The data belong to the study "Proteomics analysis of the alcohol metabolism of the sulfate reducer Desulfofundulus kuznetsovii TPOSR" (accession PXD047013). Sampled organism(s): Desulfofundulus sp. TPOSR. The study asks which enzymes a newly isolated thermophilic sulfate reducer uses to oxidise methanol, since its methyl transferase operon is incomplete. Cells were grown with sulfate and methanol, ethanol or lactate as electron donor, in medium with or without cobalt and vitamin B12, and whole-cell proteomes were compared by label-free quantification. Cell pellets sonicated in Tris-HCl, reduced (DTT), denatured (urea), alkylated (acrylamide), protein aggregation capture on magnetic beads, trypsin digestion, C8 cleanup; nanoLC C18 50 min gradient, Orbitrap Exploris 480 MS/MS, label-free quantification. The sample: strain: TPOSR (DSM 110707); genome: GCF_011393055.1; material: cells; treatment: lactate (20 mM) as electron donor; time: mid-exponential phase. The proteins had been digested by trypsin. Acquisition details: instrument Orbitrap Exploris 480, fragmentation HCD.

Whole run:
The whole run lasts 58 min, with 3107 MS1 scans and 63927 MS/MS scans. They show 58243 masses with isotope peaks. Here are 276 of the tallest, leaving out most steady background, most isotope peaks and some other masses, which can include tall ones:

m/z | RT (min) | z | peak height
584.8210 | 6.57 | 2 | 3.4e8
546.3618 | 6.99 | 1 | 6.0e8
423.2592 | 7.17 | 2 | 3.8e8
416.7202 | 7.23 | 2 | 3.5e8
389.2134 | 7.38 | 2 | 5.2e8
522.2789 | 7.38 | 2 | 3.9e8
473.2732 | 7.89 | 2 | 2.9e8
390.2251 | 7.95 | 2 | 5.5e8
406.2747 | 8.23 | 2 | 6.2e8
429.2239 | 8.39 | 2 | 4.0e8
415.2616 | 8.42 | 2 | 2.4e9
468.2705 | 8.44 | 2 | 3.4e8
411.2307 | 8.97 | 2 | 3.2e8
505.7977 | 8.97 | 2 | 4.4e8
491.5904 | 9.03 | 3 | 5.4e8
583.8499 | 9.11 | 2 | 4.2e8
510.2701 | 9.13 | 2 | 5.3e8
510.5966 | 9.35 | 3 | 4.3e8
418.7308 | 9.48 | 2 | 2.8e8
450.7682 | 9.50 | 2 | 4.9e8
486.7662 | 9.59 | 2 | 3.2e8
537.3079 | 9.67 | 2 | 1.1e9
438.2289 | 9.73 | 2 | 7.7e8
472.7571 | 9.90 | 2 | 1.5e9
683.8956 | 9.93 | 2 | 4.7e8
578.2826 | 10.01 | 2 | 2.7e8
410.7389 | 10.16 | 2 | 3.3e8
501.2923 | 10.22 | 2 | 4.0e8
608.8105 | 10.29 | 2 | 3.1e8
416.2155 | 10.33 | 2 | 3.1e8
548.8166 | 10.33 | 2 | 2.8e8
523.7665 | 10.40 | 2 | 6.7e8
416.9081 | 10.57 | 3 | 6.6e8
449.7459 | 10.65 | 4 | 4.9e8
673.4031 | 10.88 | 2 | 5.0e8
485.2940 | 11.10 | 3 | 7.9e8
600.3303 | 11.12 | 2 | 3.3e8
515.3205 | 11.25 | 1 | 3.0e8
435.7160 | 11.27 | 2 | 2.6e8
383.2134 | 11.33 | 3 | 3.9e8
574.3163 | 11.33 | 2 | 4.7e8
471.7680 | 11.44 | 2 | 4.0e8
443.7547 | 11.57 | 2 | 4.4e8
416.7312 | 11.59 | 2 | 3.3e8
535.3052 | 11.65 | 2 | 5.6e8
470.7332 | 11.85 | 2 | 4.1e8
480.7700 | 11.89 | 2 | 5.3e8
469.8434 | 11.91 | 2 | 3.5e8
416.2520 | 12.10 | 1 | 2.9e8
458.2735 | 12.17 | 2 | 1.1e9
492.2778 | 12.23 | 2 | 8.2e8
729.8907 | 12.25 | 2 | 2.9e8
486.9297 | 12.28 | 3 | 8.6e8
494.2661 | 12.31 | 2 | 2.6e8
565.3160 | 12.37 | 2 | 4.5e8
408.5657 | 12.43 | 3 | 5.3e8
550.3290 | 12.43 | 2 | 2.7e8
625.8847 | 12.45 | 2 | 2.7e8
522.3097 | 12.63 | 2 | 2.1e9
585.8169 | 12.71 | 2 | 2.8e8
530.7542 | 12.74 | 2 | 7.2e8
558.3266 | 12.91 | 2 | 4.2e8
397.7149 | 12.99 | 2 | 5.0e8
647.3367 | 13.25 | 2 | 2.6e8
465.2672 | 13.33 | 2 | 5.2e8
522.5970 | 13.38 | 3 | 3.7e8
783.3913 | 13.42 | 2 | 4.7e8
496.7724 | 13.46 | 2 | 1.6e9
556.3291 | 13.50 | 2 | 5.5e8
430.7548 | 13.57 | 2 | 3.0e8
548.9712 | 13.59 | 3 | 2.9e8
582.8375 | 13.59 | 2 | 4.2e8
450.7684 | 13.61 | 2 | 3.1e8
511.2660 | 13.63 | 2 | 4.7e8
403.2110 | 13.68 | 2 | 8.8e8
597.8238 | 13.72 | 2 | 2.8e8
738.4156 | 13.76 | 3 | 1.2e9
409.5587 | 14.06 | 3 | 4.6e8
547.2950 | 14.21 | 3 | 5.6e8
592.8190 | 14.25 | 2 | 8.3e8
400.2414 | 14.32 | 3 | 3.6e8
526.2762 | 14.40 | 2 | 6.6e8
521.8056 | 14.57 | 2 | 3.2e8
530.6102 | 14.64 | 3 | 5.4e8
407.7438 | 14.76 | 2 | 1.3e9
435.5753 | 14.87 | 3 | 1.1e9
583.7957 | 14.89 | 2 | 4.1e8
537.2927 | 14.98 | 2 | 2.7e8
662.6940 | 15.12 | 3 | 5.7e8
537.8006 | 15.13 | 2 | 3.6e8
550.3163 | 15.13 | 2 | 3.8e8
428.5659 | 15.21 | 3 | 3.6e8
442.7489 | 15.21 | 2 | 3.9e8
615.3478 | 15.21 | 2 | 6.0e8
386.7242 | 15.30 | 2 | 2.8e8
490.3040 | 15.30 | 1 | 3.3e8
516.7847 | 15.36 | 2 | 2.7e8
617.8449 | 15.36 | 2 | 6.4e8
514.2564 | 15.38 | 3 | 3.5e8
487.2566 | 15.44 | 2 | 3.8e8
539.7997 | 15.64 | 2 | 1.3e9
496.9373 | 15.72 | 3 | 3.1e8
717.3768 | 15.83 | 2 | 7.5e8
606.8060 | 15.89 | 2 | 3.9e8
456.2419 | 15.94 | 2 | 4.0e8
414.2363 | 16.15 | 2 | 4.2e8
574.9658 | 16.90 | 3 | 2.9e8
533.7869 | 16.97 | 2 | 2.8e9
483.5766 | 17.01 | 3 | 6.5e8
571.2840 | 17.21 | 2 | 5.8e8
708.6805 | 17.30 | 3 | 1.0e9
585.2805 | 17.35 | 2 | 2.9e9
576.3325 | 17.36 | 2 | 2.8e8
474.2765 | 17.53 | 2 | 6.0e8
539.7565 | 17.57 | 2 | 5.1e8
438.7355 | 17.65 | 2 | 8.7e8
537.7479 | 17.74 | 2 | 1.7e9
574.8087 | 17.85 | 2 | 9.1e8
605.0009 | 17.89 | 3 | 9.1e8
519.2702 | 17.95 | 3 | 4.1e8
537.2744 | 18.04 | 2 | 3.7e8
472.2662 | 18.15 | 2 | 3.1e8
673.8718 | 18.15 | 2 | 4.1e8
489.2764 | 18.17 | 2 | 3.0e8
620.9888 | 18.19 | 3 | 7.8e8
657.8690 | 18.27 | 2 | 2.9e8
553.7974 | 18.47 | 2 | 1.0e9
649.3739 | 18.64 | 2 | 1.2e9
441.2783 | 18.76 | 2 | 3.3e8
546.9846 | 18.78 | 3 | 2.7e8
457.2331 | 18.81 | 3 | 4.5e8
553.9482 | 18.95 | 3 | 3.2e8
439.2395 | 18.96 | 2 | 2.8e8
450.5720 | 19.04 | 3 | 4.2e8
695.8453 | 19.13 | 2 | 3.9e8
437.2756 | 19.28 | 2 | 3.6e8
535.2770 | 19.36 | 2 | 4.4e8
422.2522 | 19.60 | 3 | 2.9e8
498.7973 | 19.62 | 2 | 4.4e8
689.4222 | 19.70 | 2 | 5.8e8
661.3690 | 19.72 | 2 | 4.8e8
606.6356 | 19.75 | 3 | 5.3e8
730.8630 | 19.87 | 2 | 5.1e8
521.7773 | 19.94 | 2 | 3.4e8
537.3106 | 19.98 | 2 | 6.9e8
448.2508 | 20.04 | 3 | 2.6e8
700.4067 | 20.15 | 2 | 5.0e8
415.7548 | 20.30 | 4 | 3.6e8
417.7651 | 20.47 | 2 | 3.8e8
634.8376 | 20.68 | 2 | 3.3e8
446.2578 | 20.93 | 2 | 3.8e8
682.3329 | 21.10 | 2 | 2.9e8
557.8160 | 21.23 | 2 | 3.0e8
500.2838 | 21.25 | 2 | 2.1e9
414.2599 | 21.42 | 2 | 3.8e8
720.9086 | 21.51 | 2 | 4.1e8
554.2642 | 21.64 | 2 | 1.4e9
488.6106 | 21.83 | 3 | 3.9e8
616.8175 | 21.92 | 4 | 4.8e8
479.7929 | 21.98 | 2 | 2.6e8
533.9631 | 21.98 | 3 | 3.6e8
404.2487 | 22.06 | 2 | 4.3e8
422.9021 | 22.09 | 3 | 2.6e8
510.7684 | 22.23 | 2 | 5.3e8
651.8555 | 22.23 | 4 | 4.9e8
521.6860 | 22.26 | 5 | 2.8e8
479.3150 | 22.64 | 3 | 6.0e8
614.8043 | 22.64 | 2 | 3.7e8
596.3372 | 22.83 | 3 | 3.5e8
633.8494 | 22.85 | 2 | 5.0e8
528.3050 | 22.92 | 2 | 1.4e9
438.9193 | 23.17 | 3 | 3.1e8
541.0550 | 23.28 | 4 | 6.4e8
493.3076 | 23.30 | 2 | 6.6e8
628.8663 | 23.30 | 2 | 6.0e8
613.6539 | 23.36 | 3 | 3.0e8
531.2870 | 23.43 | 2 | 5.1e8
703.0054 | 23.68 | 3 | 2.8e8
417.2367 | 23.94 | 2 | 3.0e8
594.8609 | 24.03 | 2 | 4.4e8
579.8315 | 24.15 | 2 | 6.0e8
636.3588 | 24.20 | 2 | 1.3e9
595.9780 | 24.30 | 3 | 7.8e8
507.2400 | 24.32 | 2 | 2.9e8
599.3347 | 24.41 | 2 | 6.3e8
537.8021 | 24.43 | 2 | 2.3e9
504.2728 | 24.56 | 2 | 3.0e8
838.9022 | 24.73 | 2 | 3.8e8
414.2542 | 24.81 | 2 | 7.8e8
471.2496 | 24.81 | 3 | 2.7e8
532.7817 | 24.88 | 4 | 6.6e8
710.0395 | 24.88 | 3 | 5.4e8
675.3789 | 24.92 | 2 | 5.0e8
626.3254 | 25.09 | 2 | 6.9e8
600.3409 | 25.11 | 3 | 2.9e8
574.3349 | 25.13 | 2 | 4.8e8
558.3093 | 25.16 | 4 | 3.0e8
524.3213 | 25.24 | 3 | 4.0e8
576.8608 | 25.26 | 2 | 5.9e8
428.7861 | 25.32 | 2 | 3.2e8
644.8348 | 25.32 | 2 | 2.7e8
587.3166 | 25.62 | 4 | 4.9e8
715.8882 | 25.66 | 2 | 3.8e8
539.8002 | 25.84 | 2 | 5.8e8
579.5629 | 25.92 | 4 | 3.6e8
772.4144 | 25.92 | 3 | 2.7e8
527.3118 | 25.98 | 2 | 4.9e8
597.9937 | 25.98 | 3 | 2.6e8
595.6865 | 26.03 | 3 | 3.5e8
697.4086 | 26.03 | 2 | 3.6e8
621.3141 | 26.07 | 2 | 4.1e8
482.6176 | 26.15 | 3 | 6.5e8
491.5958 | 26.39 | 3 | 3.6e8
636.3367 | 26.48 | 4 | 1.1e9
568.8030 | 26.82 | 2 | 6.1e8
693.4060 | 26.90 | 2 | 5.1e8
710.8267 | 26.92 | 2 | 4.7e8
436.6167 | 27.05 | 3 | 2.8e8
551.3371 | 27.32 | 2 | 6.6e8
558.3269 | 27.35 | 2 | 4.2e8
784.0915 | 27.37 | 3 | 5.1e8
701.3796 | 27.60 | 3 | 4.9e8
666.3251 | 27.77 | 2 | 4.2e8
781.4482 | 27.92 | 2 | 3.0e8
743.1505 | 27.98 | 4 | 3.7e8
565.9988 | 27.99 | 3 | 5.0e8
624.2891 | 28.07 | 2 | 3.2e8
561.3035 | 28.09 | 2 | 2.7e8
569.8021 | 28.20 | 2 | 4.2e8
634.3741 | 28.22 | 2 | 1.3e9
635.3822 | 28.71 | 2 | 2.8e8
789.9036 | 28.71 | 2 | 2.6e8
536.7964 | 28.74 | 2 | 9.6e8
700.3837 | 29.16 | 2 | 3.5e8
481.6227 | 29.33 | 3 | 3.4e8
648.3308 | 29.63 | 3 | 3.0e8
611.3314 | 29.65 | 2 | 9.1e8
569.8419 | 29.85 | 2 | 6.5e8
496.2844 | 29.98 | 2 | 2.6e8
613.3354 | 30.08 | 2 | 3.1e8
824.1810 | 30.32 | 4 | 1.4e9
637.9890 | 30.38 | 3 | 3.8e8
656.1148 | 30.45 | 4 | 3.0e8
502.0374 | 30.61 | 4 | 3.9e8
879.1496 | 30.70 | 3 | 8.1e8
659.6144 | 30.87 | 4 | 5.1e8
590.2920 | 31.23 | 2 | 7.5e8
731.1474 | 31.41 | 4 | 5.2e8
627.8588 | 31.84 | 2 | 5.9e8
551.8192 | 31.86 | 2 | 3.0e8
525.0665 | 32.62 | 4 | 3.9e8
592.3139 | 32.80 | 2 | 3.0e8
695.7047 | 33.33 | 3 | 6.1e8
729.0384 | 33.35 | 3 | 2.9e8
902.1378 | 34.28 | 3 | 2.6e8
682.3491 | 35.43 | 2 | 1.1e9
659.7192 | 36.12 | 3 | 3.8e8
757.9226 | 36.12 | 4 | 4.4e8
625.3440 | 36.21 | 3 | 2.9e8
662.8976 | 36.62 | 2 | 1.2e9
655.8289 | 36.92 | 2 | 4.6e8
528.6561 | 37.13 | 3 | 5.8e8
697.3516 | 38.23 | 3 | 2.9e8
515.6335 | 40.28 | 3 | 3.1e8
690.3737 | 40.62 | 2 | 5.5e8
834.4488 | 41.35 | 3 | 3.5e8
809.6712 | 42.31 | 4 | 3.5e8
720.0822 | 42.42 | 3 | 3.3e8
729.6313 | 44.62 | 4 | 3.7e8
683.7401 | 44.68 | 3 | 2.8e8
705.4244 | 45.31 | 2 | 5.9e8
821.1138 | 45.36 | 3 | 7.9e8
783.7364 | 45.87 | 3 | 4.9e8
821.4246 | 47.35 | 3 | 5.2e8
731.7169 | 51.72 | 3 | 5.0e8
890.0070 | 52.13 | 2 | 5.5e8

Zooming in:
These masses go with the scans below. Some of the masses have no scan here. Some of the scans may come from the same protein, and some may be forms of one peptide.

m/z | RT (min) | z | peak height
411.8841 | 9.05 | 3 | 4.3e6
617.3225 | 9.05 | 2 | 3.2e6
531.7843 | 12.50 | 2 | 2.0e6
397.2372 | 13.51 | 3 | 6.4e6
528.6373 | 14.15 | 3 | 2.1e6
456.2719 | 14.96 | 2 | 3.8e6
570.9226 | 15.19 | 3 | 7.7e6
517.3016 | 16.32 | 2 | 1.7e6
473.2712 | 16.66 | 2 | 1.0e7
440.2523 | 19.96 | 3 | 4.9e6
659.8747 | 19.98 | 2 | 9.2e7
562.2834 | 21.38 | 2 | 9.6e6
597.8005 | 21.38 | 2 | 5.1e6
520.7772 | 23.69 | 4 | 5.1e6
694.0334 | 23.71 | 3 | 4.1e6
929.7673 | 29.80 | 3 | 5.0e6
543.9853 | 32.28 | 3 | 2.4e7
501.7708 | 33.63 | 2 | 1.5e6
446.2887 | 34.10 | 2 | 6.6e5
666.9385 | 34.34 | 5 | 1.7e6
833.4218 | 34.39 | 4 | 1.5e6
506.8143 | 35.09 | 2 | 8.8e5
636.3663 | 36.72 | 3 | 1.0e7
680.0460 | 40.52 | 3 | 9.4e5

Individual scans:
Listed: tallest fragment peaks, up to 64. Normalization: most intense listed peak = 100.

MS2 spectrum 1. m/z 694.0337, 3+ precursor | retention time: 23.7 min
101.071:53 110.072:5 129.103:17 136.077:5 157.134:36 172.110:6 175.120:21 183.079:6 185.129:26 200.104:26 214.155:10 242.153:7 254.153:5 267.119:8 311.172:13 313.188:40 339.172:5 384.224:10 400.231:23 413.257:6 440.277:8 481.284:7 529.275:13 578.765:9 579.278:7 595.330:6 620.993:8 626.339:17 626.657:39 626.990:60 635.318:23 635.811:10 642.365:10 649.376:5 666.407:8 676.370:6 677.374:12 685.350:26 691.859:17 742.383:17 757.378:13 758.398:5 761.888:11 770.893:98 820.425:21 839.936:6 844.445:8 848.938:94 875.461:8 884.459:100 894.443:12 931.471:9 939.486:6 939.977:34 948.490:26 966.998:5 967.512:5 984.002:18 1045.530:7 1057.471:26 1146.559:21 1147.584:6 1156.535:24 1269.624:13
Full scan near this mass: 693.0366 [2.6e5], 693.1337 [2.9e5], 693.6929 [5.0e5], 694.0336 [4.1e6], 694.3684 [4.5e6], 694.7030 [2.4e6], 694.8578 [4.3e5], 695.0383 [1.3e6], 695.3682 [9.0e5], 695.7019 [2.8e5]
Ranking: {"LAQAGVGTLLVM[Oxidation]HM[Oxidation]GEKHR": "98%"}
From: Putative GTP cyclohydrolase 1 type 2, NIF3 family (SAMN02745219_01371, A0A1M6F5F7, Desulfofundulus thermosubterraneus)
Peak annotations: 101.071 [immonium Q], 110.072 [immonium H], 157.134 [a2], 172.110 [internal AQ-CO], 175.120 [y1], 185.129 [b2], 200.104 [internal AQ], 313.188 [b3], 384.224 [b4], 440.277 [y3], 626.339 [y5], 635.318 [y10^2+], 691.859 [y11^2+], 742.383 [y12^2+], 761.888 [y13-H2O^2+], 770.893 [y13^2+], 820.425 [y14^2+], 839.936 [y15-H2O^2+], 848.938 [y15^2+], 875.461 [y16-H2O^2+], 884.459 [y16^2+], 939.486 [y17-H2O^2+], 939.977 [y17-NH3^2+], 948.490 [y17^2+], 984.002 [y18^2+], 1057.471 [y8], 1156.535 [y9], 1269.624 [y10]

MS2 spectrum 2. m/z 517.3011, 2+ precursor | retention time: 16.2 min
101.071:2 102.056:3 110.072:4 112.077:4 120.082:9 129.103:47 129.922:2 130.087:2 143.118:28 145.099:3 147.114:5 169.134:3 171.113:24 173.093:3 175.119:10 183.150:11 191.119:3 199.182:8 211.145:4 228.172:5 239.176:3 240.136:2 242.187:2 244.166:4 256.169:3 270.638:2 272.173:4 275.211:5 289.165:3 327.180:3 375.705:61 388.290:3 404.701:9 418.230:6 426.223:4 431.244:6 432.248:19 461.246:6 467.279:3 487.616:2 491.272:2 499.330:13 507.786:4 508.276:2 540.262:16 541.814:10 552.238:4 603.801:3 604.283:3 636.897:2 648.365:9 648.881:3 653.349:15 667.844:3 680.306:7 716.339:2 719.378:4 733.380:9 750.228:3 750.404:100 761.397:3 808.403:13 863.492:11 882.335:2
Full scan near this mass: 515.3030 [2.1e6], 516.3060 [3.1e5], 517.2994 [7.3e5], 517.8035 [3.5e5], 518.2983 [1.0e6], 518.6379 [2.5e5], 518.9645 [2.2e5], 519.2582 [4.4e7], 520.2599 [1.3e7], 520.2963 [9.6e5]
Ranking: {"GILPLNHNR": "70%", "GLLPLNHNR": "30%"}
The sequence fits with Ile and with Leu.
From: Putative GTP cyclohydrolase 1 type 2, NIF3 family (SAMN02745219_01371, A0A1M6F5F7, Desulfofundulus thermosubterraneus)
Peak annotations under the best match: 110.072 [immonium H], 143.118 [a2], 171.113 [b2], 175.119 [y1], 183.150 [internal LP-CO], 211.145 [internal LP], 270.638 [y4^2+], 289.165 [y2], 327.180 [y5^2+], 375.705 [y6^2+], 426.223 [y3], 432.248 [y7^2+], 540.262 [y4], 653.349 [y5], 733.380 [y6-NH3], 750.404 [y6], 863.492 [y7]

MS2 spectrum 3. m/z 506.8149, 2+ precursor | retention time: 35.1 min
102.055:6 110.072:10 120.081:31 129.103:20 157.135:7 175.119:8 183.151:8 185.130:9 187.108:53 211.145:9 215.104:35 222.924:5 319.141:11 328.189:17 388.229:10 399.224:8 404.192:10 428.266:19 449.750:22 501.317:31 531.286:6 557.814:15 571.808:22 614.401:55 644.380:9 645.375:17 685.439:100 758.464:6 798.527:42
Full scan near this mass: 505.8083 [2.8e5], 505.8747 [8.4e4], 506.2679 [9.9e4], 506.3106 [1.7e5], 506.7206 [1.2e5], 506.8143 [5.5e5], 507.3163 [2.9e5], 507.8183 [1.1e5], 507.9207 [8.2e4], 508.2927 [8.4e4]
Ranking: {"DVIAILNVR": "99%"}
From: DUF370 domain-containing protein (SAMN02745219_00790, A0A1M6D1N4, Desulfofundulus thermosubterraneus)
Peak annotations: 157.135 [internal IA-CO], 175.119 [y1], 185.130 [internal IA], 187.108 [a2], 215.104 [b2], 328.189 [b3], 388.229 [y3], 399.224 [b4], 501.317 [y4], 614.401 [y5], 685.439 [y6], 798.527 [y7]

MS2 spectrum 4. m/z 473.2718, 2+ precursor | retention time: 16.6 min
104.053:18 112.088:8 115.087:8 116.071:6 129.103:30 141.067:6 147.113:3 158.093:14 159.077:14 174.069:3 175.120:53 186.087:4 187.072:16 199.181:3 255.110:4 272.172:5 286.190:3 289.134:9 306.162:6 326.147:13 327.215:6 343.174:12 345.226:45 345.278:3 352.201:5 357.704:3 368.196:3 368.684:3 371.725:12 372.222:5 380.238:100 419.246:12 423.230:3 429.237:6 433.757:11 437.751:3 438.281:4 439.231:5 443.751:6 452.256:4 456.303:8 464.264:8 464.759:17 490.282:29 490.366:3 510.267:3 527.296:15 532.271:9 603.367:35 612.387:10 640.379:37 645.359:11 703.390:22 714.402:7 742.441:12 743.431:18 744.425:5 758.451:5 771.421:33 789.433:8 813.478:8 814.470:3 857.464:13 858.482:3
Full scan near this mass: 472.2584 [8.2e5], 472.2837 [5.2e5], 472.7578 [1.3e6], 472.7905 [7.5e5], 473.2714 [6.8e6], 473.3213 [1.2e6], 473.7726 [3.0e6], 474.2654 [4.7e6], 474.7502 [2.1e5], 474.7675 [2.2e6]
Ranking: {"ADRLALMR": "98%"}
From: a variant or close relative of Uncharacterized conserved protein, DUF1015 family (SAMN02745219_02445, A0A1M6IWM8, Desulfofundulus thermosubterraneus)
Peak annotations: 104.053 [immonium M], 112.088 [immonium R-NH3], 158.093 [y1-NH3], 159.077 [a2], 175.120 [y1], 187.072 [b2], 289.134 [y2-NH3], 306.162 [y2], 326.147 [b3-NH3], 343.174 [b3], 371.725 [y6-NH3^2+], 380.238 [y6^2+], 419.246 [y3], 429.237 [y7-NH3^2+], 437.751 [y7^2+], 439.231 [b4-NH3], 464.264 [p-H2O^2+], 464.759 [p-NH3^2+], 490.282 [y4], 510.267 [b5-NH3], 527.296 [b5], 603.367 [y5], 612.387 [a6], 640.379 [b6], 742.441 [y6-NH3], 743.431 [a7], 771.421 [b7], 857.464 [y7-NH3]

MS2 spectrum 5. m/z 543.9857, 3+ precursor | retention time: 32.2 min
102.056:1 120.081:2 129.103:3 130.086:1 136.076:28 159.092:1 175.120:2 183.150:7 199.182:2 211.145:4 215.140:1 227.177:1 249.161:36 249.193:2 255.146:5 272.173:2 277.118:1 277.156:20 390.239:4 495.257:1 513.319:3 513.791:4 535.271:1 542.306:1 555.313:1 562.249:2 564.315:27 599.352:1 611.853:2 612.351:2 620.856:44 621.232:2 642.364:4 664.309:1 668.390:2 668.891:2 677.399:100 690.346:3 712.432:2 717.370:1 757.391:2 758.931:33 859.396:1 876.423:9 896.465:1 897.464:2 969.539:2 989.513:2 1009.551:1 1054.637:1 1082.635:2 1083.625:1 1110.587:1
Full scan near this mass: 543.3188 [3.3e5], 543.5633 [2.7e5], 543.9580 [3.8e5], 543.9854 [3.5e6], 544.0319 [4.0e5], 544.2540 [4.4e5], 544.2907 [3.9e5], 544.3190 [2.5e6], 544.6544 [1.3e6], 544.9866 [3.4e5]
Ranking: {"LYLLTLRDEGALPR": "99%"}
From: Uncharacterized conserved protein, DUF1015 family (SAMN02745219_02445, A0A1M6IWM8, Desulfofundulus thermosubterraneus)
Peak annotations: 102.056 [immonium E], 136.076 [immonium Y], 175.120 [y1], 183.150 [internal LP-CO], 199.182 [internal LL-CO], 211.145 [internal LP], 215.140 [internal LT], 227.177 [internal LL], 249.161 [a2], 255.146 [y2-NH3], 272.173 [y2], 277.156 [b2], 390.239 [b3], 513.319 [y5], 513.791 [y9^2+], 555.313 [y10-H2O^2+], 564.315 [y10^2+], 611.853 [y11-H2O^2+], 612.351 [y11-H2O^2+ 13C], 620.856 [y11^2+], 642.364 [y6], 668.390 [y12-H2O^2+], 668.891 [y12-NH3^2+], 677.399 [y12^2+], 757.391 [y7], 758.931 [y13^2+], 896.465 [y8-NH3], 1009.551 [y9-NH3], 1110.587 [y10-NH3]

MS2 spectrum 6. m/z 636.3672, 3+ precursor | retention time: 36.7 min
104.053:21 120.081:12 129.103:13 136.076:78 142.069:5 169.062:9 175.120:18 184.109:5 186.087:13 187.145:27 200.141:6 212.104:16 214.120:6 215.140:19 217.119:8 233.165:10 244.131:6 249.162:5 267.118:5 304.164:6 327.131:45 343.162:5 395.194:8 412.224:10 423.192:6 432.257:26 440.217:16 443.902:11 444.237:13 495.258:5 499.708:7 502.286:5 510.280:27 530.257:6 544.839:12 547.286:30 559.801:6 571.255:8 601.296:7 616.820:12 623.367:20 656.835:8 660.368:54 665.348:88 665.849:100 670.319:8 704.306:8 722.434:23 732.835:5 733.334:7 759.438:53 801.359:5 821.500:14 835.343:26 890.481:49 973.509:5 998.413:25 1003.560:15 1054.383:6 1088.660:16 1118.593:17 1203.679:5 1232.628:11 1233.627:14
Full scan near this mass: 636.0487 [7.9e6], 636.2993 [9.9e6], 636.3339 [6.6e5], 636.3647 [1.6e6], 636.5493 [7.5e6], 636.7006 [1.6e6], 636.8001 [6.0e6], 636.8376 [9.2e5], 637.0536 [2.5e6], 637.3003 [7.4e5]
Ranking: {"TLVNLYDPGLVVLPTHR": "99%"}
From: Uncharacterized conserved protein, DUF1015 family (SAMN02745219_02445, A0A1M6IWM8, Desulfofundulus thermosubterraneus)
Peak annotations: 136.076 [immonium Y], 175.120 [y1], 187.145 [a2], 215.140 [b2], 510.280 [y4], 544.839 [y10^2+], 623.367 [y5], 722.434 [y6], 821.500 [y7], 973.509 [b9], 1088.660 [y10], 1203.679 [y11]

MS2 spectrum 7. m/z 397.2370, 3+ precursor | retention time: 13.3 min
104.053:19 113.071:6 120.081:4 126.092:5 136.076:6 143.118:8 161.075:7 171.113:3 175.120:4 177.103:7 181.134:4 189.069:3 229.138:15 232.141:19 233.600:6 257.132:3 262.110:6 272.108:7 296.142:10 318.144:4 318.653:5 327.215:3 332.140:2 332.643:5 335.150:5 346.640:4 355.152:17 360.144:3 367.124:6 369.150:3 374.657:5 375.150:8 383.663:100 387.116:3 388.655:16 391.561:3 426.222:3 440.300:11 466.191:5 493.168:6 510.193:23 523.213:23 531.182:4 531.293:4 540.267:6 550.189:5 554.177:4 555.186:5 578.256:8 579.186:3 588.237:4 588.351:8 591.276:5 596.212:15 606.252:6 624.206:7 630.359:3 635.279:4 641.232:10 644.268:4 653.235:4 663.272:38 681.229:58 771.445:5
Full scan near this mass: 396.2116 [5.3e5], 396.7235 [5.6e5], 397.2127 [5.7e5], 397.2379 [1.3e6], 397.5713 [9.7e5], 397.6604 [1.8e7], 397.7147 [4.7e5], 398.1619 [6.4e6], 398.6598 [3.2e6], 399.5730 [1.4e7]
Ranking: {"RGILPLNHNR": "65%", "RGLLPLNHNR": "25%"}
The sequence fits with Ile and with Leu.
From: Putative GTP cyclohydrolase 1 type 2, NIF3 family (SAMN02745219_01371, A0A1M6F5F7, Desulfofundulus thermosubterraneus)
Peak annotations under the best match: 175.120 [y1], 327.215 [b3], 391.561 [p-NH3^3+], 426.222 [y3], 440.300 [b4], 540.267 [y4]

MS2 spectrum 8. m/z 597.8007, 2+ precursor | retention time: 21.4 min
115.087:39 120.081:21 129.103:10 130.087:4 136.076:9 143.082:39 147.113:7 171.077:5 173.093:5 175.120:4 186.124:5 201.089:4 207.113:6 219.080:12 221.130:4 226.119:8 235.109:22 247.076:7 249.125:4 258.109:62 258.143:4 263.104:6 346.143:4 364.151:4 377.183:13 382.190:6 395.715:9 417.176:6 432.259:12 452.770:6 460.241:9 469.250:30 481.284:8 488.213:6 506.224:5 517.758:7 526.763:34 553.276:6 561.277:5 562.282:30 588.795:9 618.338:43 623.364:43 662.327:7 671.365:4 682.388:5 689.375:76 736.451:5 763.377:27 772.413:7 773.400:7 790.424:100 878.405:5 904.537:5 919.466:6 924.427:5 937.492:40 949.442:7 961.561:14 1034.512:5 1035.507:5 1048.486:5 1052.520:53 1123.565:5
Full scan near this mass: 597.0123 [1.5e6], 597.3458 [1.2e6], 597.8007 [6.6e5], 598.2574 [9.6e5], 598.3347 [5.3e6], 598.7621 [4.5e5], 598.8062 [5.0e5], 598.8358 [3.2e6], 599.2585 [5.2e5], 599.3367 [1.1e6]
Ranking: {"AADFTAWREK": "99%"}
From: Uncharacterized conserved protein, DUF1015 family (SAMN02745219_02445, A0A1M6IWM8, Desulfofundulus thermosubterraneus)
Peak annotations: 115.087 [a2], 120.081 [immonium F], 129.103 [y1-H2O], 130.087 [y1-NH3], 143.082 [b2], 147.113 [y1], 173.093 [internal TA], 221.130 [internal FT-CO], 235.109 [internal DF-CO], 249.125 [internal FT], 258.109 [b3], 258.143 [y2-H2O], 263.104 [internal DF], 346.143 [internal DFT-H2O], 364.151 [internal DFT], 395.715 [y6^2+], 432.259 [y3], 460.241 [y7-H2O^2+], 469.250 [y7^2+], 488.213 [b5-H2O], 506.224 [b5], 517.758 [y8-H2O^2+], 526.763 [y8^2+], 553.276 [y9-H2O^2+], 562.282 [y9^2+], 588.795 [p-H2O^2+], 618.338 [y4], 671.365 [y5-H2O], 689.375 [y5], 772.413 [y6-H2O], 773.400 [y6-NH3], 790.424 [y6], 937.492 [y7], 1034.512 [y8-H2O], 1035.507 [y8-H2O 13C], 1048.486 [b9], 1052.520 [y8], 1123.565 [y9]

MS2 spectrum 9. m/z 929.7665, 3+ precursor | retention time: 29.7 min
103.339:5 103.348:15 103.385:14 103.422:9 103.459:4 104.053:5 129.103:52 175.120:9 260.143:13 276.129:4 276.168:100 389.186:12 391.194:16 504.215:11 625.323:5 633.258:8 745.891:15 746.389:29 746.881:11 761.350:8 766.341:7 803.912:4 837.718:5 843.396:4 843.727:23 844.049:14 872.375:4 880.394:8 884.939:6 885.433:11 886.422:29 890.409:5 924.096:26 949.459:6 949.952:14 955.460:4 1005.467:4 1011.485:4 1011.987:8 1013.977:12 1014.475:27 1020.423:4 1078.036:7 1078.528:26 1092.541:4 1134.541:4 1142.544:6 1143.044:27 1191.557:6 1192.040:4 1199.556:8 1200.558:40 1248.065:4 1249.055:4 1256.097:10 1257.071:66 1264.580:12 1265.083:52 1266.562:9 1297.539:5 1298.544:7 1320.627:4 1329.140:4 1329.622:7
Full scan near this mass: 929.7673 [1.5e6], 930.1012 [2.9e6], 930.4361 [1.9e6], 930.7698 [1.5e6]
Ranking: {"MKDEEKEEYDLERLVNPYDDTR": "99%"}
From: Putative GTP cyclohydrolase 1 type 2, NIF3 family (SAMN02745219_01371, A0A1M6F5F7, Desulfofundulus thermosubterraneus)
Peak annotations: 104.053 [immonium M], 175.120 [y1], 260.143 [b2], 276.168 [y2], 391.194 [y3], 504.215 [b4], 633.258 [b5], 745.891 [y12^2+], 761.350 [b6], 766.341 [y6], 843.396 [y20^3+], 872.375 [b7-H2O], 880.394 [y7], 884.939 [y14^2+], 890.409 [b7], 924.096 [p-NH3^3+], 949.459 [y15^2+], 949.952 [y15^2+ 13C], 1005.467 [y16-NH3^2+], 1011.485 [b16^2+], 1011.987 [b16^2+ 13C], 1013.977 [y16^2+], 1014.475 [y16^2+ 13C], 1078.036 [y17^2+], 1092.541 [y9], 1142.544 [y18^2+], 1248.065 [b20-NH3^2+], 1264.580 [y20^2+], 1297.539 [b10], 1298.544 [b10 13C]

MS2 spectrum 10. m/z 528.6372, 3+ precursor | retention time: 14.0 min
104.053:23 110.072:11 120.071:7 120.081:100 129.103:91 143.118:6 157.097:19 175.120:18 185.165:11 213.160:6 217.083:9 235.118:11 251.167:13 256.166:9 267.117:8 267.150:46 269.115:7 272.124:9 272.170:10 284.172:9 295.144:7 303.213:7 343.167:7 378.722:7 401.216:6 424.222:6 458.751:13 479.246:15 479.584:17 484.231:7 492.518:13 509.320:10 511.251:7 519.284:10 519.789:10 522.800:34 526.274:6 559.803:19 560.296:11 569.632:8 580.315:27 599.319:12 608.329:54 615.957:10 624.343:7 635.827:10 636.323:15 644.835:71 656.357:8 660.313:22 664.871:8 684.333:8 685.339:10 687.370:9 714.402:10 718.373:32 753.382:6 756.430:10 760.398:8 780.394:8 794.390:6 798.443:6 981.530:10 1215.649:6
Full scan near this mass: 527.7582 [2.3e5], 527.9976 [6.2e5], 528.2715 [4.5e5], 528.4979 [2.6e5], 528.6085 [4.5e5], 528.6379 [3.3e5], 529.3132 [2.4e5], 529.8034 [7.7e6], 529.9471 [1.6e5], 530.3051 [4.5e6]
Ranking: {"GVVLPHEETLPKHK": "99%"}
From: Uncharacterized conserved protein, DUF1015 family (SAMN02745219_02445, A0A1M6IWM8, Desulfofundulus thermosubterraneus)
Peak annotations: 110.072 [immonium H], 129.103 [a2], 157.097 [b2], 256.166 [b3], 284.172 [y2], 509.320 [y4], 559.803 [y9^2+], 599.319 [y10-H2O^2+], 608.329 [y10^2+], 656.357 [y11-NH3^2+], 664.871 [y11^2+], 714.402 [y12^2+], 981.530 [y8], 1215.649 [y10]

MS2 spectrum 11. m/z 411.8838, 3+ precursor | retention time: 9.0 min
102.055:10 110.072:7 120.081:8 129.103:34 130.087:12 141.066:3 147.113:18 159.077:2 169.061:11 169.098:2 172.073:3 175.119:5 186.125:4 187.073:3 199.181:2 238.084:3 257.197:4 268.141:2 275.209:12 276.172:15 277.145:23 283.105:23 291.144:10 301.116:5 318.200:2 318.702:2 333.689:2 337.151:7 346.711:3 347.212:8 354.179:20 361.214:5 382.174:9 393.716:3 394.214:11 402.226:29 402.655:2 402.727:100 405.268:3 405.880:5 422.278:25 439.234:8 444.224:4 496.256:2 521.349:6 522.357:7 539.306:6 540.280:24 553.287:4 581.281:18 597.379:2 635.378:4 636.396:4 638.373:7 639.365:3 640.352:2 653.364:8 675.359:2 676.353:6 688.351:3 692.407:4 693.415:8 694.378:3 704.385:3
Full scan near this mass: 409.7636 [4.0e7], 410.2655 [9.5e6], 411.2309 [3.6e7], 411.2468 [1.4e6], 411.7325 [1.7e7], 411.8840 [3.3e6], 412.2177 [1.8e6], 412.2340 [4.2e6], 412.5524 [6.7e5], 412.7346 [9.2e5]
Ranking: {"ARESHLTYTR": "99%"}
From: Uncharacterized conserved protein, DUF1015 family (SAMN02745219_02445, A0A1M6IWM8, Desulfofundulus thermosubterraneus)
Peak annotations: 102.055 [immonium E], 110.072 [immonium H], 175.119 [y1], 291.144 [b5^2+], 405.880 [p-H2O^3+], 439.234 [y3], 444.224 [b4], 540.280 [y4], 553.287 [a5], 581.281 [b5], 653.364 [y5], 676.353 [b6-H2O]

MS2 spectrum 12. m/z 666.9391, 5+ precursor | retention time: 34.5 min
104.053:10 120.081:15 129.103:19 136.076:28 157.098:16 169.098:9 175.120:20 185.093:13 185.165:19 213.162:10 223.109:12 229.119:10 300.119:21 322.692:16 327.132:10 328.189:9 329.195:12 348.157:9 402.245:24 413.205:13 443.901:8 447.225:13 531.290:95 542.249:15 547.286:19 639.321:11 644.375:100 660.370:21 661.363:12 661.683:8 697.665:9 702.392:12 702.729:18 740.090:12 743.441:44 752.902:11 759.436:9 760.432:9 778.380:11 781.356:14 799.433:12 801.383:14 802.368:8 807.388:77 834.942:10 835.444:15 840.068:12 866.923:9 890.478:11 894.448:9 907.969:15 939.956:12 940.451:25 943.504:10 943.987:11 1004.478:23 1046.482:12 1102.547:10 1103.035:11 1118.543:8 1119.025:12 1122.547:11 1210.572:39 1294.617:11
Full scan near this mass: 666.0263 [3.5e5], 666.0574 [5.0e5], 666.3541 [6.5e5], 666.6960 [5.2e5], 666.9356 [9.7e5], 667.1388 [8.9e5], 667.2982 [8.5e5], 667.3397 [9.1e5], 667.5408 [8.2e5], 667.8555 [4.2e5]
Ranking: {"SPDLDFTDENGHAHRLWVITDPAVIEQVR": "90%"}
From: Uncharacterized conserved protein, DUF1015 family (SAMN02745219_02445, A0A1M6IWM8, Desulfofundulus thermosubterraneus)
Peak annotations: 120.081 [immonium F], 157.098 [a2], 169.098 [internal PA], 175.120 [y1], 185.093 [b2], 185.165 [internal VI-CO], 213.162 [internal VI], 229.119 [internal DL], 300.119 [b3], 322.692 [y5^2+], 402.245 [y3], 413.205 [b4], 531.290 [y4], 644.375 [y5], 697.665 [b18^3+], 743.441 [y6], 807.388 [b21^3+], 1102.547 [b19^2+], 1210.572 [b21^2+], 1294.617 [b23^2+]

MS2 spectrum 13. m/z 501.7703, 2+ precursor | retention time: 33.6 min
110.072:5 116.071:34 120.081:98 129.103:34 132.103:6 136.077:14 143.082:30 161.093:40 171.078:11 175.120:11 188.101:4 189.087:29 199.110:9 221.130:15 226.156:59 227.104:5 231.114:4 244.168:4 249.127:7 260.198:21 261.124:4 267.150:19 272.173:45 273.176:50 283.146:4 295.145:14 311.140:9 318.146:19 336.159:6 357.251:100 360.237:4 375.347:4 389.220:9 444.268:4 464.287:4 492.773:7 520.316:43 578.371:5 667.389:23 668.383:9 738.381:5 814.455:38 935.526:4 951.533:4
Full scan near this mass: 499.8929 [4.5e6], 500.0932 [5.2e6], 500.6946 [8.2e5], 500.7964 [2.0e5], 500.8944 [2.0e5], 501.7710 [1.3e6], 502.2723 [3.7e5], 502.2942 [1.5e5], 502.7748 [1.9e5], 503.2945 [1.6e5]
Ranking: {"STFFYPKL": "99%"}
From: Uncharacterized conserved protein, DUF1015 family (SAMN02745219_02445, A0A1M6IWM8, Desulfofundulus thermosubterraneus)
Peak annotations: 120.081 [immonium F], 132.103 [y1], 136.077 [immonium Y], 161.093 [a2], 171.078 [b2-H2O], 189.087 [b2], 221.130 [internal TF-CO], 226.156 [internal PK], 231.114 [internal TF-H2O], 249.127 [internal TF], 260.198 [y2], 261.124 [internal YP], 267.150 [internal FF-CO], 283.146 [internal FY-CO], 295.145 [internal FF], 311.140 [internal FY], 318.146 [b3-H2O], 336.159 [b3], 357.251 [y3], 389.220 [internal YPK], 492.773 [p-H2O^2+], 520.316 [y4], 667.389 [y5], 814.455 [y6]

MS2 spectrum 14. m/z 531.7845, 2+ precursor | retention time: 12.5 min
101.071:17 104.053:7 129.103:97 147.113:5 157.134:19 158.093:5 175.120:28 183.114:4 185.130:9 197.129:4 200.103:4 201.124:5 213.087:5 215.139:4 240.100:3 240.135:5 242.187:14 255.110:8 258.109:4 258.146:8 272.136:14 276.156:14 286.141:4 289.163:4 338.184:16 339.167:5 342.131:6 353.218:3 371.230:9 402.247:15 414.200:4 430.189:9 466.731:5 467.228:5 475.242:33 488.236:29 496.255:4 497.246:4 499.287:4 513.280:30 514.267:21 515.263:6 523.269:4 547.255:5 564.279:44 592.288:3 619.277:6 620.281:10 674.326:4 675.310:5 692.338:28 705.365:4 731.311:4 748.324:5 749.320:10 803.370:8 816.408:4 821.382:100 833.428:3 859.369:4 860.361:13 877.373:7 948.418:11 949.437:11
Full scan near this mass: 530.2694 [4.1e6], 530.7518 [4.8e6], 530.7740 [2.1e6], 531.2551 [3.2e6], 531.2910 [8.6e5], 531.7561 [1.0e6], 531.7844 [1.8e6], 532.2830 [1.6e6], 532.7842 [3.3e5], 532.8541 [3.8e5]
Ranking: {"LKEQPEYR": "99%"}
From: Putative GTP cyclohydrolase 1 type 2, NIF3 family (SAMN02745219_01371, A0A1M6F5F7, Desulfofundulus thermosubterraneus)
Peak annotations: 101.071 [immonium Q], 158.093 [y1-NH3], 175.120 [y1], 240.100 [internal EQ-H2O], 240.135 [internal KE-H2O], 242.187 [b2], 258.109 [internal EQ], 258.146 [internal KE], 338.184 [y2], 353.218 [b3-H2O], 371.230 [b3], 466.731 [y7-NH3^2+], 467.228 [y3], 475.242 [y7^2+], 499.287 [b4], 523.269 [p-NH3^2+], 547.255 [y4-NH3], 564.279 [y4], 674.326 [y5-H2O], 675.310 [y5-NH3], 692.338 [y5], 803.370 [y6-H2O], 821.382 [y6]

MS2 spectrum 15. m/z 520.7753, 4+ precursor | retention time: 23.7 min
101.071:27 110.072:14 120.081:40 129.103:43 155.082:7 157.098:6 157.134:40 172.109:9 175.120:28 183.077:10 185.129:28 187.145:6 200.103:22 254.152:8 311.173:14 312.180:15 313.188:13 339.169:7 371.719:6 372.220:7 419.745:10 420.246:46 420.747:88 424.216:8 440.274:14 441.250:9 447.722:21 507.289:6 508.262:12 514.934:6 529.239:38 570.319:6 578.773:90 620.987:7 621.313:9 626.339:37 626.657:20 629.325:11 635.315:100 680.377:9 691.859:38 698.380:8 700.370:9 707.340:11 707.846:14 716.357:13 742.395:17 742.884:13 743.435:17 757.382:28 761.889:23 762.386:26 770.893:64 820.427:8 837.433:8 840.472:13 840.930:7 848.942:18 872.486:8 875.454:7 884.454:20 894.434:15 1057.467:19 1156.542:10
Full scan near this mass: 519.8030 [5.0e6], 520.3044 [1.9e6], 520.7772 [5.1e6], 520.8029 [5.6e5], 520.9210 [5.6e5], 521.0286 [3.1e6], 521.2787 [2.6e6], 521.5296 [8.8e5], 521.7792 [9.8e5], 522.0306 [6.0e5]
The same neutral mass as scan 1, in a different charge state and at about the same time. Recurring here: scan 1's y8, y9, y10^2+, y11^2+, y13^2+, y14^2+, y15^2+ and y16^2+.
Ranking: {"LAQAGVGTLLVM[Oxidation]HM[Oxidation]GEKHR": "98%"}
From: Putative GTP cyclohydrolase 1 type 2, NIF3 family (SAMN02745219_01371, A0A1M6F5F7, Desulfofundulus thermosubterraneus)
Peak annotations: 101.071 [immonium Q], 110.072 [immonium H], 129.103 [internal GV-CO], 157.098 [internal GV], 157.134 [a2], 172.109 [internal AQ-CO], 175.120 [y1], 185.129 [b2], 200.103 [internal AQ], 312.180 [y2], 313.188 [b3], 424.216 [b5-NH3], 440.274 [y3], 441.250 [b5], 529.239 [y8^2+], 578.773 [y9^2+], 626.339 [y5], 635.315 [y10^2+], 680.377 [b8-H2O], 691.859 [y11^2+], 698.380 [b8], 761.889 [y13-H2O^2+], 762.386 [y13-NH3^2+], 770.893 [y13^2+], 820.427 [y14^2+], 848.942 [y15^2+], 875.454 [y16-H2O^2+], 884.454 [y16^2+], 1057.467 [y8], 1156.542 [y9]

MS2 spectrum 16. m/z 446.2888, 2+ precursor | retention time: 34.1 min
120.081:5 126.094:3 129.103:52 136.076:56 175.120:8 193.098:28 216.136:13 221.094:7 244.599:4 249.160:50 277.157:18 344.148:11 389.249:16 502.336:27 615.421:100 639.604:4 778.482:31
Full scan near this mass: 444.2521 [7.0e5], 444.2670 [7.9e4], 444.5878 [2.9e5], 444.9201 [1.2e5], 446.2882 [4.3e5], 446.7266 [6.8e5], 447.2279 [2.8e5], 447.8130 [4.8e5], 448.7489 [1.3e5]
Ranking: {"LYLLTLR": "99%"}
From: Uncharacterized conserved protein, DUF1015 family (SAMN02745219_02445, A0A1M6IWM8, Desulfofundulus thermosubterraneus)
Peak annotations: 136.076 [immonium Y], 175.120 [y1], 249.160 [a2], 277.157 [b2], 389.249 [y3], 502.336 [y4], 615.421 [y5], 778.482 [y6]

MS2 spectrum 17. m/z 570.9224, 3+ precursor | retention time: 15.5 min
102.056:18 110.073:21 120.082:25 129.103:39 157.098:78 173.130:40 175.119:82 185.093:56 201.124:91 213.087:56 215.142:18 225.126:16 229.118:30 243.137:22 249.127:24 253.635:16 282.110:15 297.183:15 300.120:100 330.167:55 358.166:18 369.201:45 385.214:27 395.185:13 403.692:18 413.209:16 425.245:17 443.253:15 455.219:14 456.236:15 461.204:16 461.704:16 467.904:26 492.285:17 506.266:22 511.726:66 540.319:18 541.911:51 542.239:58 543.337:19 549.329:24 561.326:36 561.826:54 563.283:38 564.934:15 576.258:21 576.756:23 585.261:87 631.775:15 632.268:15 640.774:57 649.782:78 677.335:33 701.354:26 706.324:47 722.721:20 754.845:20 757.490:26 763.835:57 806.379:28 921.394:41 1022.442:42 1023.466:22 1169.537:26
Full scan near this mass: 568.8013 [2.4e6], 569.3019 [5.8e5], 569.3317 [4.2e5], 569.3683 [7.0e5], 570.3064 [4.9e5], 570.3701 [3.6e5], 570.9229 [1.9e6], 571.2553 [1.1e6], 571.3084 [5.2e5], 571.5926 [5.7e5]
Against scan 12, the neutral mass is about 1619.91 Da lighter. Recurring here: scan 12's b2, b3, b4 and y1.
Ranking: {"SPDLDFTDENGHAHR": "90%"}
From: Uncharacterized conserved protein, DUF1015 family (SAMN02745219_02445, A0A1M6IWM8, Desulfofundulus thermosubterraneus)
Peak annotations: 102.056 [immonium E], 110.073 [immonium H], 120.082 [immonium F], 157.098 [a2], 175.119 [y1], 185.093 [b2], 282.110 [b3-H2O], 300.120 [b3], 413.209 [b4], 541.911 [y14^3+], 640.774 [y11-H2O^2+], 649.782 [y11^2+], 706.324 [y12^2+], 763.835 [y13^2+]

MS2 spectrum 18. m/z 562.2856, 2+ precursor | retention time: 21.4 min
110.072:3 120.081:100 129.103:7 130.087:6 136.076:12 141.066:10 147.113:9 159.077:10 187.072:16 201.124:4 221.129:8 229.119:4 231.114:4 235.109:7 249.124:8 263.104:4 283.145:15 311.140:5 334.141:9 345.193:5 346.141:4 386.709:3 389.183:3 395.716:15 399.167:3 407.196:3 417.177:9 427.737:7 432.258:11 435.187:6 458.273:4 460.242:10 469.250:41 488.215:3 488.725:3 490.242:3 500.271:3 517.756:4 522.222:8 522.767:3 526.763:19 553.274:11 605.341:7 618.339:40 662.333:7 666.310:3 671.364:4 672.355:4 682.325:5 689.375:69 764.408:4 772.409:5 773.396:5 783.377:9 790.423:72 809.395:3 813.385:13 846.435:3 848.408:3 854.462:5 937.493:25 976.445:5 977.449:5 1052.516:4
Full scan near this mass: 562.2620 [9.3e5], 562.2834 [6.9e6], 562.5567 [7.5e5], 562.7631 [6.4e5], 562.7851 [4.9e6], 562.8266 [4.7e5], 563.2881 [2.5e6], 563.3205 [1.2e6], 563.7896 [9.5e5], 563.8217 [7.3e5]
Compared with scan 8, the neutral mass is about 71.03 Da lighter. The two peak together, so the shorter may have broken off the longer in the ion source. Shared peaks include that scan's y4, y5, y6, y6^2+, y7, y7^2+, y8 and y8^2+. Shifted by that mass: scan 8's b5 to 435.187 (b4 here), b9 to 977.449 (b8 here).
Ranking: {"ADFTAWREK": "99%"}
From: Uncharacterized conserved protein, DUF1015 family (SAMN02745219_02445, A0A1M6IWM8, Desulfofundulus thermosubterraneus)
Peak annotations: 120.081 [immonium F], 129.103 [y1-H2O], 130.087 [y1-NH3], 147.113 [y1], 159.077 [a2], 187.072 [b2], 221.129 [internal FT-CO], 231.114 [internal FT-H2O], 235.109 [internal DF-CO], 249.124 [internal FT], 263.104 [internal DF], 334.141 [b3], 345.193 [y5^2+], 386.709 [y6-H2O^2+], 395.716 [y6^2+], 407.196 [a4], 417.177 [b4-H2O], 432.258 [y3], 435.187 [b4], 460.242 [y7-H2O^2+], 469.250 [y7^2+], 488.215 [b5-H2O], 517.756 [y8-H2O^2+], 526.763 [y8^2+], 553.274 [p-H2O^2+], 618.339 [y4], 671.364 [y5-H2O], 689.375 [y5], 772.409 [y6-H2O], 773.396 [y6-NH3], 790.423 [y6], 848.408 [b7], 937.493 [y7], 977.449 [b8], 1052.516 [y8]

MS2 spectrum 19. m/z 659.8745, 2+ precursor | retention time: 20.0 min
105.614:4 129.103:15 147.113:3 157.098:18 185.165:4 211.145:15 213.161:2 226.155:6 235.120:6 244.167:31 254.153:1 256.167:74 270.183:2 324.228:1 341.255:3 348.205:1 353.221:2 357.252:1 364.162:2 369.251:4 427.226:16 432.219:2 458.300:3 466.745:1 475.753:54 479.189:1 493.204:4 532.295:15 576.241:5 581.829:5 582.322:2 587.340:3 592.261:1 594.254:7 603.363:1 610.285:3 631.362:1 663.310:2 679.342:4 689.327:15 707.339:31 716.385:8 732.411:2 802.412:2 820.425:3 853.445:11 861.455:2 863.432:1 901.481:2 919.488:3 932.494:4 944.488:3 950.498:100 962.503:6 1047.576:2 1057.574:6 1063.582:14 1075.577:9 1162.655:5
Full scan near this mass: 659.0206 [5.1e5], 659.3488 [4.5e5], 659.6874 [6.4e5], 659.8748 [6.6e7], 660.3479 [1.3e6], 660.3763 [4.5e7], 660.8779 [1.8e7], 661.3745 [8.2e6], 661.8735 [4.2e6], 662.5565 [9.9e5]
Compared with scan 10, the neutral mass is about 265.16 Da lighter. Recurring here: that scan's b2 and b3. Moved by the same mass, divided by the ion's charge: scan 10's y4 to 244.167 (y2 here), y8 to 716.385 (y6 here), y9^2+ to 427.226 (y7^2+ here), y10 to 950.498 (y8 here), y10^2+ to 475.753 (y8^2+ here).
Ranking: {"GVVLPHEETLPK": "99%"}
From: Uncharacterized conserved protein, DUF1015 family (SAMN02745219_02445, A0A1M6IWM8, Desulfofundulus thermosubterraneus)
Peak annotations: 129.103 [a2], 147.113 [y1], 157.098 [b2], 185.165 [internal VL-CO], 211.145 [internal LP], 213.161 [internal VL], 226.155 [y2-H2O], 235.120 [internal PH], 244.167 [y2], 256.167 [b3], 341.255 [a4], 348.205 [internal LPH], 357.252 [y3], 364.162 [internal PHE], 369.251 [b4], 427.226 [y7^2+], 458.300 [y4], 466.745 [y8-H2O^2+], 475.753 [y8^2+], 493.204 [internal PHEE], 532.295 [y9^2+], 581.829 [y10^2+], 587.340 [y5], 594.254 [internal PHEET], 603.363 [b6], 631.362 [y11^2+], 707.339 [internal PHEETL], 716.385 [y6], 732.411 [b7], 853.445 [y7], 861.455 [b8], 932.494 [y8-H2O], 944.488 [b9-H2O], 950.498 [y8], 962.503 [b9], 1057.574 [b10-H2O], 1063.582 [y9], 1075.577 [b10], 1162.655 [y10]

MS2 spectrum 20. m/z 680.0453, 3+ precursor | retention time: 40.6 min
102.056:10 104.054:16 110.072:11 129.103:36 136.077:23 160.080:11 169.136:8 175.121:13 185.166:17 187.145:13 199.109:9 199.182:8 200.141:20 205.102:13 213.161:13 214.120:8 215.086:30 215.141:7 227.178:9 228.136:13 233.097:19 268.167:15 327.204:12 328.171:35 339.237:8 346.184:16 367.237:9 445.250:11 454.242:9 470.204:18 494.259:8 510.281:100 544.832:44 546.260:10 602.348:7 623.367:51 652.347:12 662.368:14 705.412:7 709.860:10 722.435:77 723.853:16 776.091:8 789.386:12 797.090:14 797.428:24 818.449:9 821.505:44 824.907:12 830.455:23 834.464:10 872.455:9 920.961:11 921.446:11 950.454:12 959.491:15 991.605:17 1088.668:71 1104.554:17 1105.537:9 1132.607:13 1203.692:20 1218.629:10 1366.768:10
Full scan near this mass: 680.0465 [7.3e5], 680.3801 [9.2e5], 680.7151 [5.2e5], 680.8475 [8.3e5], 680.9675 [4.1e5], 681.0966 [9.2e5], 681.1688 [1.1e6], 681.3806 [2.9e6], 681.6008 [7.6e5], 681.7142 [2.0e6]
Relative to scan 6, this peptide measures about 131.03 Da heavier. Shared peaks include that scan's y1, y4, y5, y6, y7, y10, y10^2+ and y11. Shifted by that mass: that scan's b2 to 346.184 (b3 here), b9 to 1104.554 (b10 here).
Ranking: {"MTLVNLYDPGLVVLPTHR": "99%"}
From: Uncharacterized conserved protein, DUF1015 family (SAMN02745219_02445, A0A1M6IWM8, Desulfofundulus thermosubterraneus)
Peak annotations: 104.054 [immonium M], 110.072 [immonium H], 136.077 [immonium Y], 175.121 [y1], 185.166 [internal LV-CO], 187.145 [internal TL-CO], 199.109 [internal PT], 200.141 [internal NL-CO], 205.102 [a2], 213.161 [internal LV], 214.120 [internal VN], 215.086 [b2-H2O], 215.141 [internal TL], 228.136 [internal NL], 233.097 [b2], 268.167 [internal PGL], 327.204 [internal LVN], 328.171 [b3-H2O], 346.184 [b3], 367.237 [internal PGLV], 445.250 [b4], 510.281 [y4], 544.832 [y10^2+], 602.348 [y11^2+], 623.367 [y5], 705.412 [y6-NH3], 722.435 [y6], 821.505 [y7], 950.454 [b8], 991.605 [y9], 1088.668 [y10], 1104.554 [b10], 1203.692 [y11], 1366.768 [y12]

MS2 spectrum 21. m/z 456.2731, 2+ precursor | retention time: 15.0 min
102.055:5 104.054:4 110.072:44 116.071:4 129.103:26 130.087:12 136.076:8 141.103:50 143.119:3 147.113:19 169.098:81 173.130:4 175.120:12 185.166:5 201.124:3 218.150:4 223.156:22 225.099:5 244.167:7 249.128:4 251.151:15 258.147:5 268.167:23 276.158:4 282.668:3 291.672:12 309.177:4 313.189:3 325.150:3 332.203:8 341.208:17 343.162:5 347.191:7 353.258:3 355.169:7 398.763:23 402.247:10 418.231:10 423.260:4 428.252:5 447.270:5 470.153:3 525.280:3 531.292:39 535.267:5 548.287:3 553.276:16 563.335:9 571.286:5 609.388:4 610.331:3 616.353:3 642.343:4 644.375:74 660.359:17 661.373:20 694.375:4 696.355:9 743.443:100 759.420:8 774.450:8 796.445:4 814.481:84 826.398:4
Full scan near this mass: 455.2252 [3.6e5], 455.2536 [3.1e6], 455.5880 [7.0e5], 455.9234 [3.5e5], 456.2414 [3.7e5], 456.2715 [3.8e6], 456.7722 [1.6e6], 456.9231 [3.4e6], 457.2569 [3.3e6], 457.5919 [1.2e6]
Against scan 12, this peptide measures about 2419.13 Da lighter. Shared peaks include that scan's y1, y3, y4, y5 and y6.
Ranking: {"PAVIEQVR": "99%"}
From: Uncharacterized conserved protein, DUF1015 family (SAMN02745219_02445, A0A1M6IWM8, Desulfofundulus thermosubterraneus)
Peak annotations: 102.055 [immonium E], 141.103 [a2], 169.098 [b2], 175.120 [y1], 268.167 [b3], 402.247 [y3], 447.270 [p-H2O^2+], 531.292 [y4], 644.375 [y5], 743.443 [y6], 814.481 [y7]

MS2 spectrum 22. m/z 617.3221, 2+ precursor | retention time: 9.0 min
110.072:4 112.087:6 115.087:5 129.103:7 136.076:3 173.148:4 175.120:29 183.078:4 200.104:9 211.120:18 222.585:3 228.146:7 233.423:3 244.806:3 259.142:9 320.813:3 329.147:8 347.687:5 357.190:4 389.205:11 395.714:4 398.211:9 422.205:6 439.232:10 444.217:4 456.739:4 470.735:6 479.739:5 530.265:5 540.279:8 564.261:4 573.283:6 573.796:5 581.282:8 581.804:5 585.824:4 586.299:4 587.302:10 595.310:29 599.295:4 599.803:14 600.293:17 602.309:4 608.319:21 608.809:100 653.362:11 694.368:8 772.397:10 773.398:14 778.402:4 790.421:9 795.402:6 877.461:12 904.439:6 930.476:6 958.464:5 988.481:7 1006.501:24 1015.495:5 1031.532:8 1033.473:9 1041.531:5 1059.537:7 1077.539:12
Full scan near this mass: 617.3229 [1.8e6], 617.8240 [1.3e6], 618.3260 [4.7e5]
Same neutral mass as scan 11, at another charge and at about the same time. Recurring here: that scan's b4, b5, y1, y3, y4 and y5.
Ranking: {"ARESHLTYTR": "99%"}
From: Uncharacterized conserved protein, DUF1015 family (SAMN02745219_02445, A0A1M6IWM8, Desulfofundulus thermosubterraneus)
Peak annotations: 110.072 [immonium H], 112.087 [immonium R-NH3], 136.076 [immonium Y], 175.120 [y1], 211.120 [b2-NH3], 228.146 [b2], 259.142 [y2-NH3], 347.687 [b6^2+], 357.190 [b3], 389.205 [b7-H2O^2+], 395.714 [y6^2+], 398.211 [b7^2+], 422.205 [y3-NH3], 439.232 [y3], 444.217 [b4], 470.735 [b8-H2O^2+], 479.739 [b8^2+], 530.265 [b9^2+], 540.279 [y4], 564.261 [b5-NH3], 573.283 [y9-NH3^2+], 581.282 [b5], 581.804 [y9^2+], 608.319 [p-H2O^2+], 608.809 [p-NH3^2+], 653.362 [y5], 694.368 [b6], 773.398 [y6-NH3], 790.421 [y6], 795.402 [b7], 877.461 [y7], 930.476 [a8], 958.464 [b8], 988.481 [y8-H2O], 1006.501 [y8], 1031.532 [a9], 1041.531 [b9-H2O], 1059.537 [b9]

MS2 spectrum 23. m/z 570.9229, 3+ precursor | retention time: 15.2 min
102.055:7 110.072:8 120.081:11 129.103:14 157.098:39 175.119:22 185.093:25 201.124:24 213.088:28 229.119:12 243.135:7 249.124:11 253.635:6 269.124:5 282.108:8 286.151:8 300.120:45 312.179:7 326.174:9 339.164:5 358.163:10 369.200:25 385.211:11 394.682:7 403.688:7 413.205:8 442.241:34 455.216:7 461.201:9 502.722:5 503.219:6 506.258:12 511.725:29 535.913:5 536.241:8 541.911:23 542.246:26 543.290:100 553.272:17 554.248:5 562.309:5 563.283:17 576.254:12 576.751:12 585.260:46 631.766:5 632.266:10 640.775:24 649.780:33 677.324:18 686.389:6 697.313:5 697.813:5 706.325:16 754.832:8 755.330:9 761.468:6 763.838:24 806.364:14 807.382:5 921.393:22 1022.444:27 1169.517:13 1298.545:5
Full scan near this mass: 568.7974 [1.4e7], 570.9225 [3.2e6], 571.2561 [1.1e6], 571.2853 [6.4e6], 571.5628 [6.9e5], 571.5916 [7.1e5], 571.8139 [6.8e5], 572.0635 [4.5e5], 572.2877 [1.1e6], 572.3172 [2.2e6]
Same precursor as scan 17 and at about the same time. The peaks in common include scan 17's b2, b3, b4, y1, y11^2+, y12^2+, y13^2+ and y14^3+.
Ranking: {"SPDLDFTDENGHAHR": "85%", "none of these": "15%"}
From: Uncharacterized conserved protein, DUF1015 family (SAMN02745219_02445, A0A1M6IWM8, Desulfofundulus thermosubterraneus)
Peak annotations: 102.055 [immonium E], 110.072 [immonium H], 120.081 [immonium F], 157.098 [a2], 175.119 [y1], 185.093 [b2], 282.108 [b3-H2O], 300.120 [b3], 312.179 [y2], 326.174 [internal PDL], 385.211 [a4], 413.205 [b4], 541.911 [y14^3+], 542.246 [y14^3+ 13C], 640.775 [y11-H2O^2+], 649.780 [y11^2+], 697.313 [y12-H2O^2+], 697.813 [y12-NH3^2+], 706.325 [y12^2+], 754.832 [y13-H2O^2+], 755.330 [y13-NH3^2+], 763.838 [y13^2+], 1298.545 [y11]

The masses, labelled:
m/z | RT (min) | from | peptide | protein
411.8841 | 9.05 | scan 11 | ARESHLTYTR | Uncharacterized conserved protein, DUF1015 family (A0A1M6IWM8)
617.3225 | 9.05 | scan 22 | ARESHLTYTR | Uncharacterized conserved protein, DUF1015 family (A0A1M6IWM8)
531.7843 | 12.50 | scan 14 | LKEQPEYR | Putative GTP cyclohydrolase 1 type 2, NIF3 family (A0A1M6F5F7)
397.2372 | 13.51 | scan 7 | RGILPLNHNR (I or L uncertain) | Putative GTP cyclohydrolase 1 type 2, NIF3 family (A0A1M6F5F7)
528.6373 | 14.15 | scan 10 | GVVLPHEETLPKHK | Uncharacterized conserved protein, DUF1015 family (A0A1M6IWM8)
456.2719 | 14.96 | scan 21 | PAVIEQVR | Uncharacterized conserved protein, DUF1015 family (A0A1M6IWM8)
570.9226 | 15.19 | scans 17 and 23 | SPDLDFTDENGHAHR | Uncharacterized conserved protein, DUF1015 family (A0A1M6IWM8)
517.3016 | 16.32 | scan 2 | GILPLNHNR (I or L uncertain) | Putative GTP cyclohydrolase 1 type 2, NIF3 family (A0A1M6F5F7)
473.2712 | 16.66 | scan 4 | ADRLALMR | a variant or close relative of Uncharacterized conserved protein, DUF1015 family (A0A1M6IWM8)
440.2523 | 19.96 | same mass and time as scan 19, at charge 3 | GVVLPHEETLPK | Uncharacterized conserved protein, DUF1015 family (A0A1M6IWM8)
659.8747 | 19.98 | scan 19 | GVVLPHEETLPK | Uncharacterized conserved protein, DUF1015 family (A0A1M6IWM8)
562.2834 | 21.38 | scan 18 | ADFTAWREK | Uncharacterized conserved protein, DUF1015 family (A0A1M6IWM8)
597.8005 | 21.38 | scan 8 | AADFTAWREK | Uncharacterized conserved protein, DUF1015 family (A0A1M6IWM8)
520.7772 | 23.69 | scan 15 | LAQAGVGTLLVM[Oxidation]HM[Oxidation]GEKHR | Putative GTP cyclohydrolase 1 type 2, NIF3 family (A0A1M6F5F7)
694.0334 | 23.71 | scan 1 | LAQAGVGTLLVM[Oxidation]HM[Oxidation]GEKHR | Putative GTP cyclohydrolase 1 type 2, NIF3 family (A0A1M6F5F7)
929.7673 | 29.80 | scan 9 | MKDEEKEEYDLERLVNPYDDTR | Putative GTP cyclohydrolase 1 type 2, NIF3 family (A0A1M6F5F7)
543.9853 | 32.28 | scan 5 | LYLLTLRDEGALPR | Uncharacterized conserved protein, DUF1015 family (A0A1M6IWM8)
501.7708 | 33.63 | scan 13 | STFFYPKL | Uncharacterized conserved protein, DUF1015 family (A0A1M6IWM8)
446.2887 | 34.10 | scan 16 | LYLLTLR | Uncharacterized conserved protein, DUF1015 family (A0A1M6IWM8)
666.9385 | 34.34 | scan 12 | SPDLDFTDENGHAHRLWVITDPAVIEQVR | Uncharacterized conserved protein, DUF1015 family (A0A1M6IWM8)
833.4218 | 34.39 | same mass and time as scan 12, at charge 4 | SPDLDFTDENGHAHRLWVITDPAVIEQVR | Uncharacterized conserved protein, DUF1015 family (A0A1M6IWM8)
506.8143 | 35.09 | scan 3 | DVIAILNVR | DUF370 domain-containing protein (A0A1M6D1N4)
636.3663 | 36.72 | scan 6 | TLVNLYDPGLVVLPTHR | Uncharacterized conserved protein, DUF1015 family (A0A1M6IWM8)
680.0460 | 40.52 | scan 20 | MTLVNLYDPGLVVLPTHR | Uncharacterized conserved protein, DUF1015 family (A0A1M6IWM8)

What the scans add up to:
- Scans 1, 2, 7, 9, 14 and 15: 5 peptides of Putative GTP cyclohydrolase 1 type 2, NIF3 family (SAMN02745219_01371, A0A1M6F5F7, Desulfofundulus thermosubterraneus). These scans cover residues 39-60, 147-156, 202-209 and 250-268 of its 318 residues.
- Scans 4, 5, 6, 8, 10, 11, 12, 13, 16, 17, 18, 19, 20, 21, 22 and 23: 14 peptides of Uncharacterized conserved protein, DUF1015 family (SAMN02745219_02445, A0A1M6IWM8, Desulfofundulus thermosubterraneus) or of its close relatives.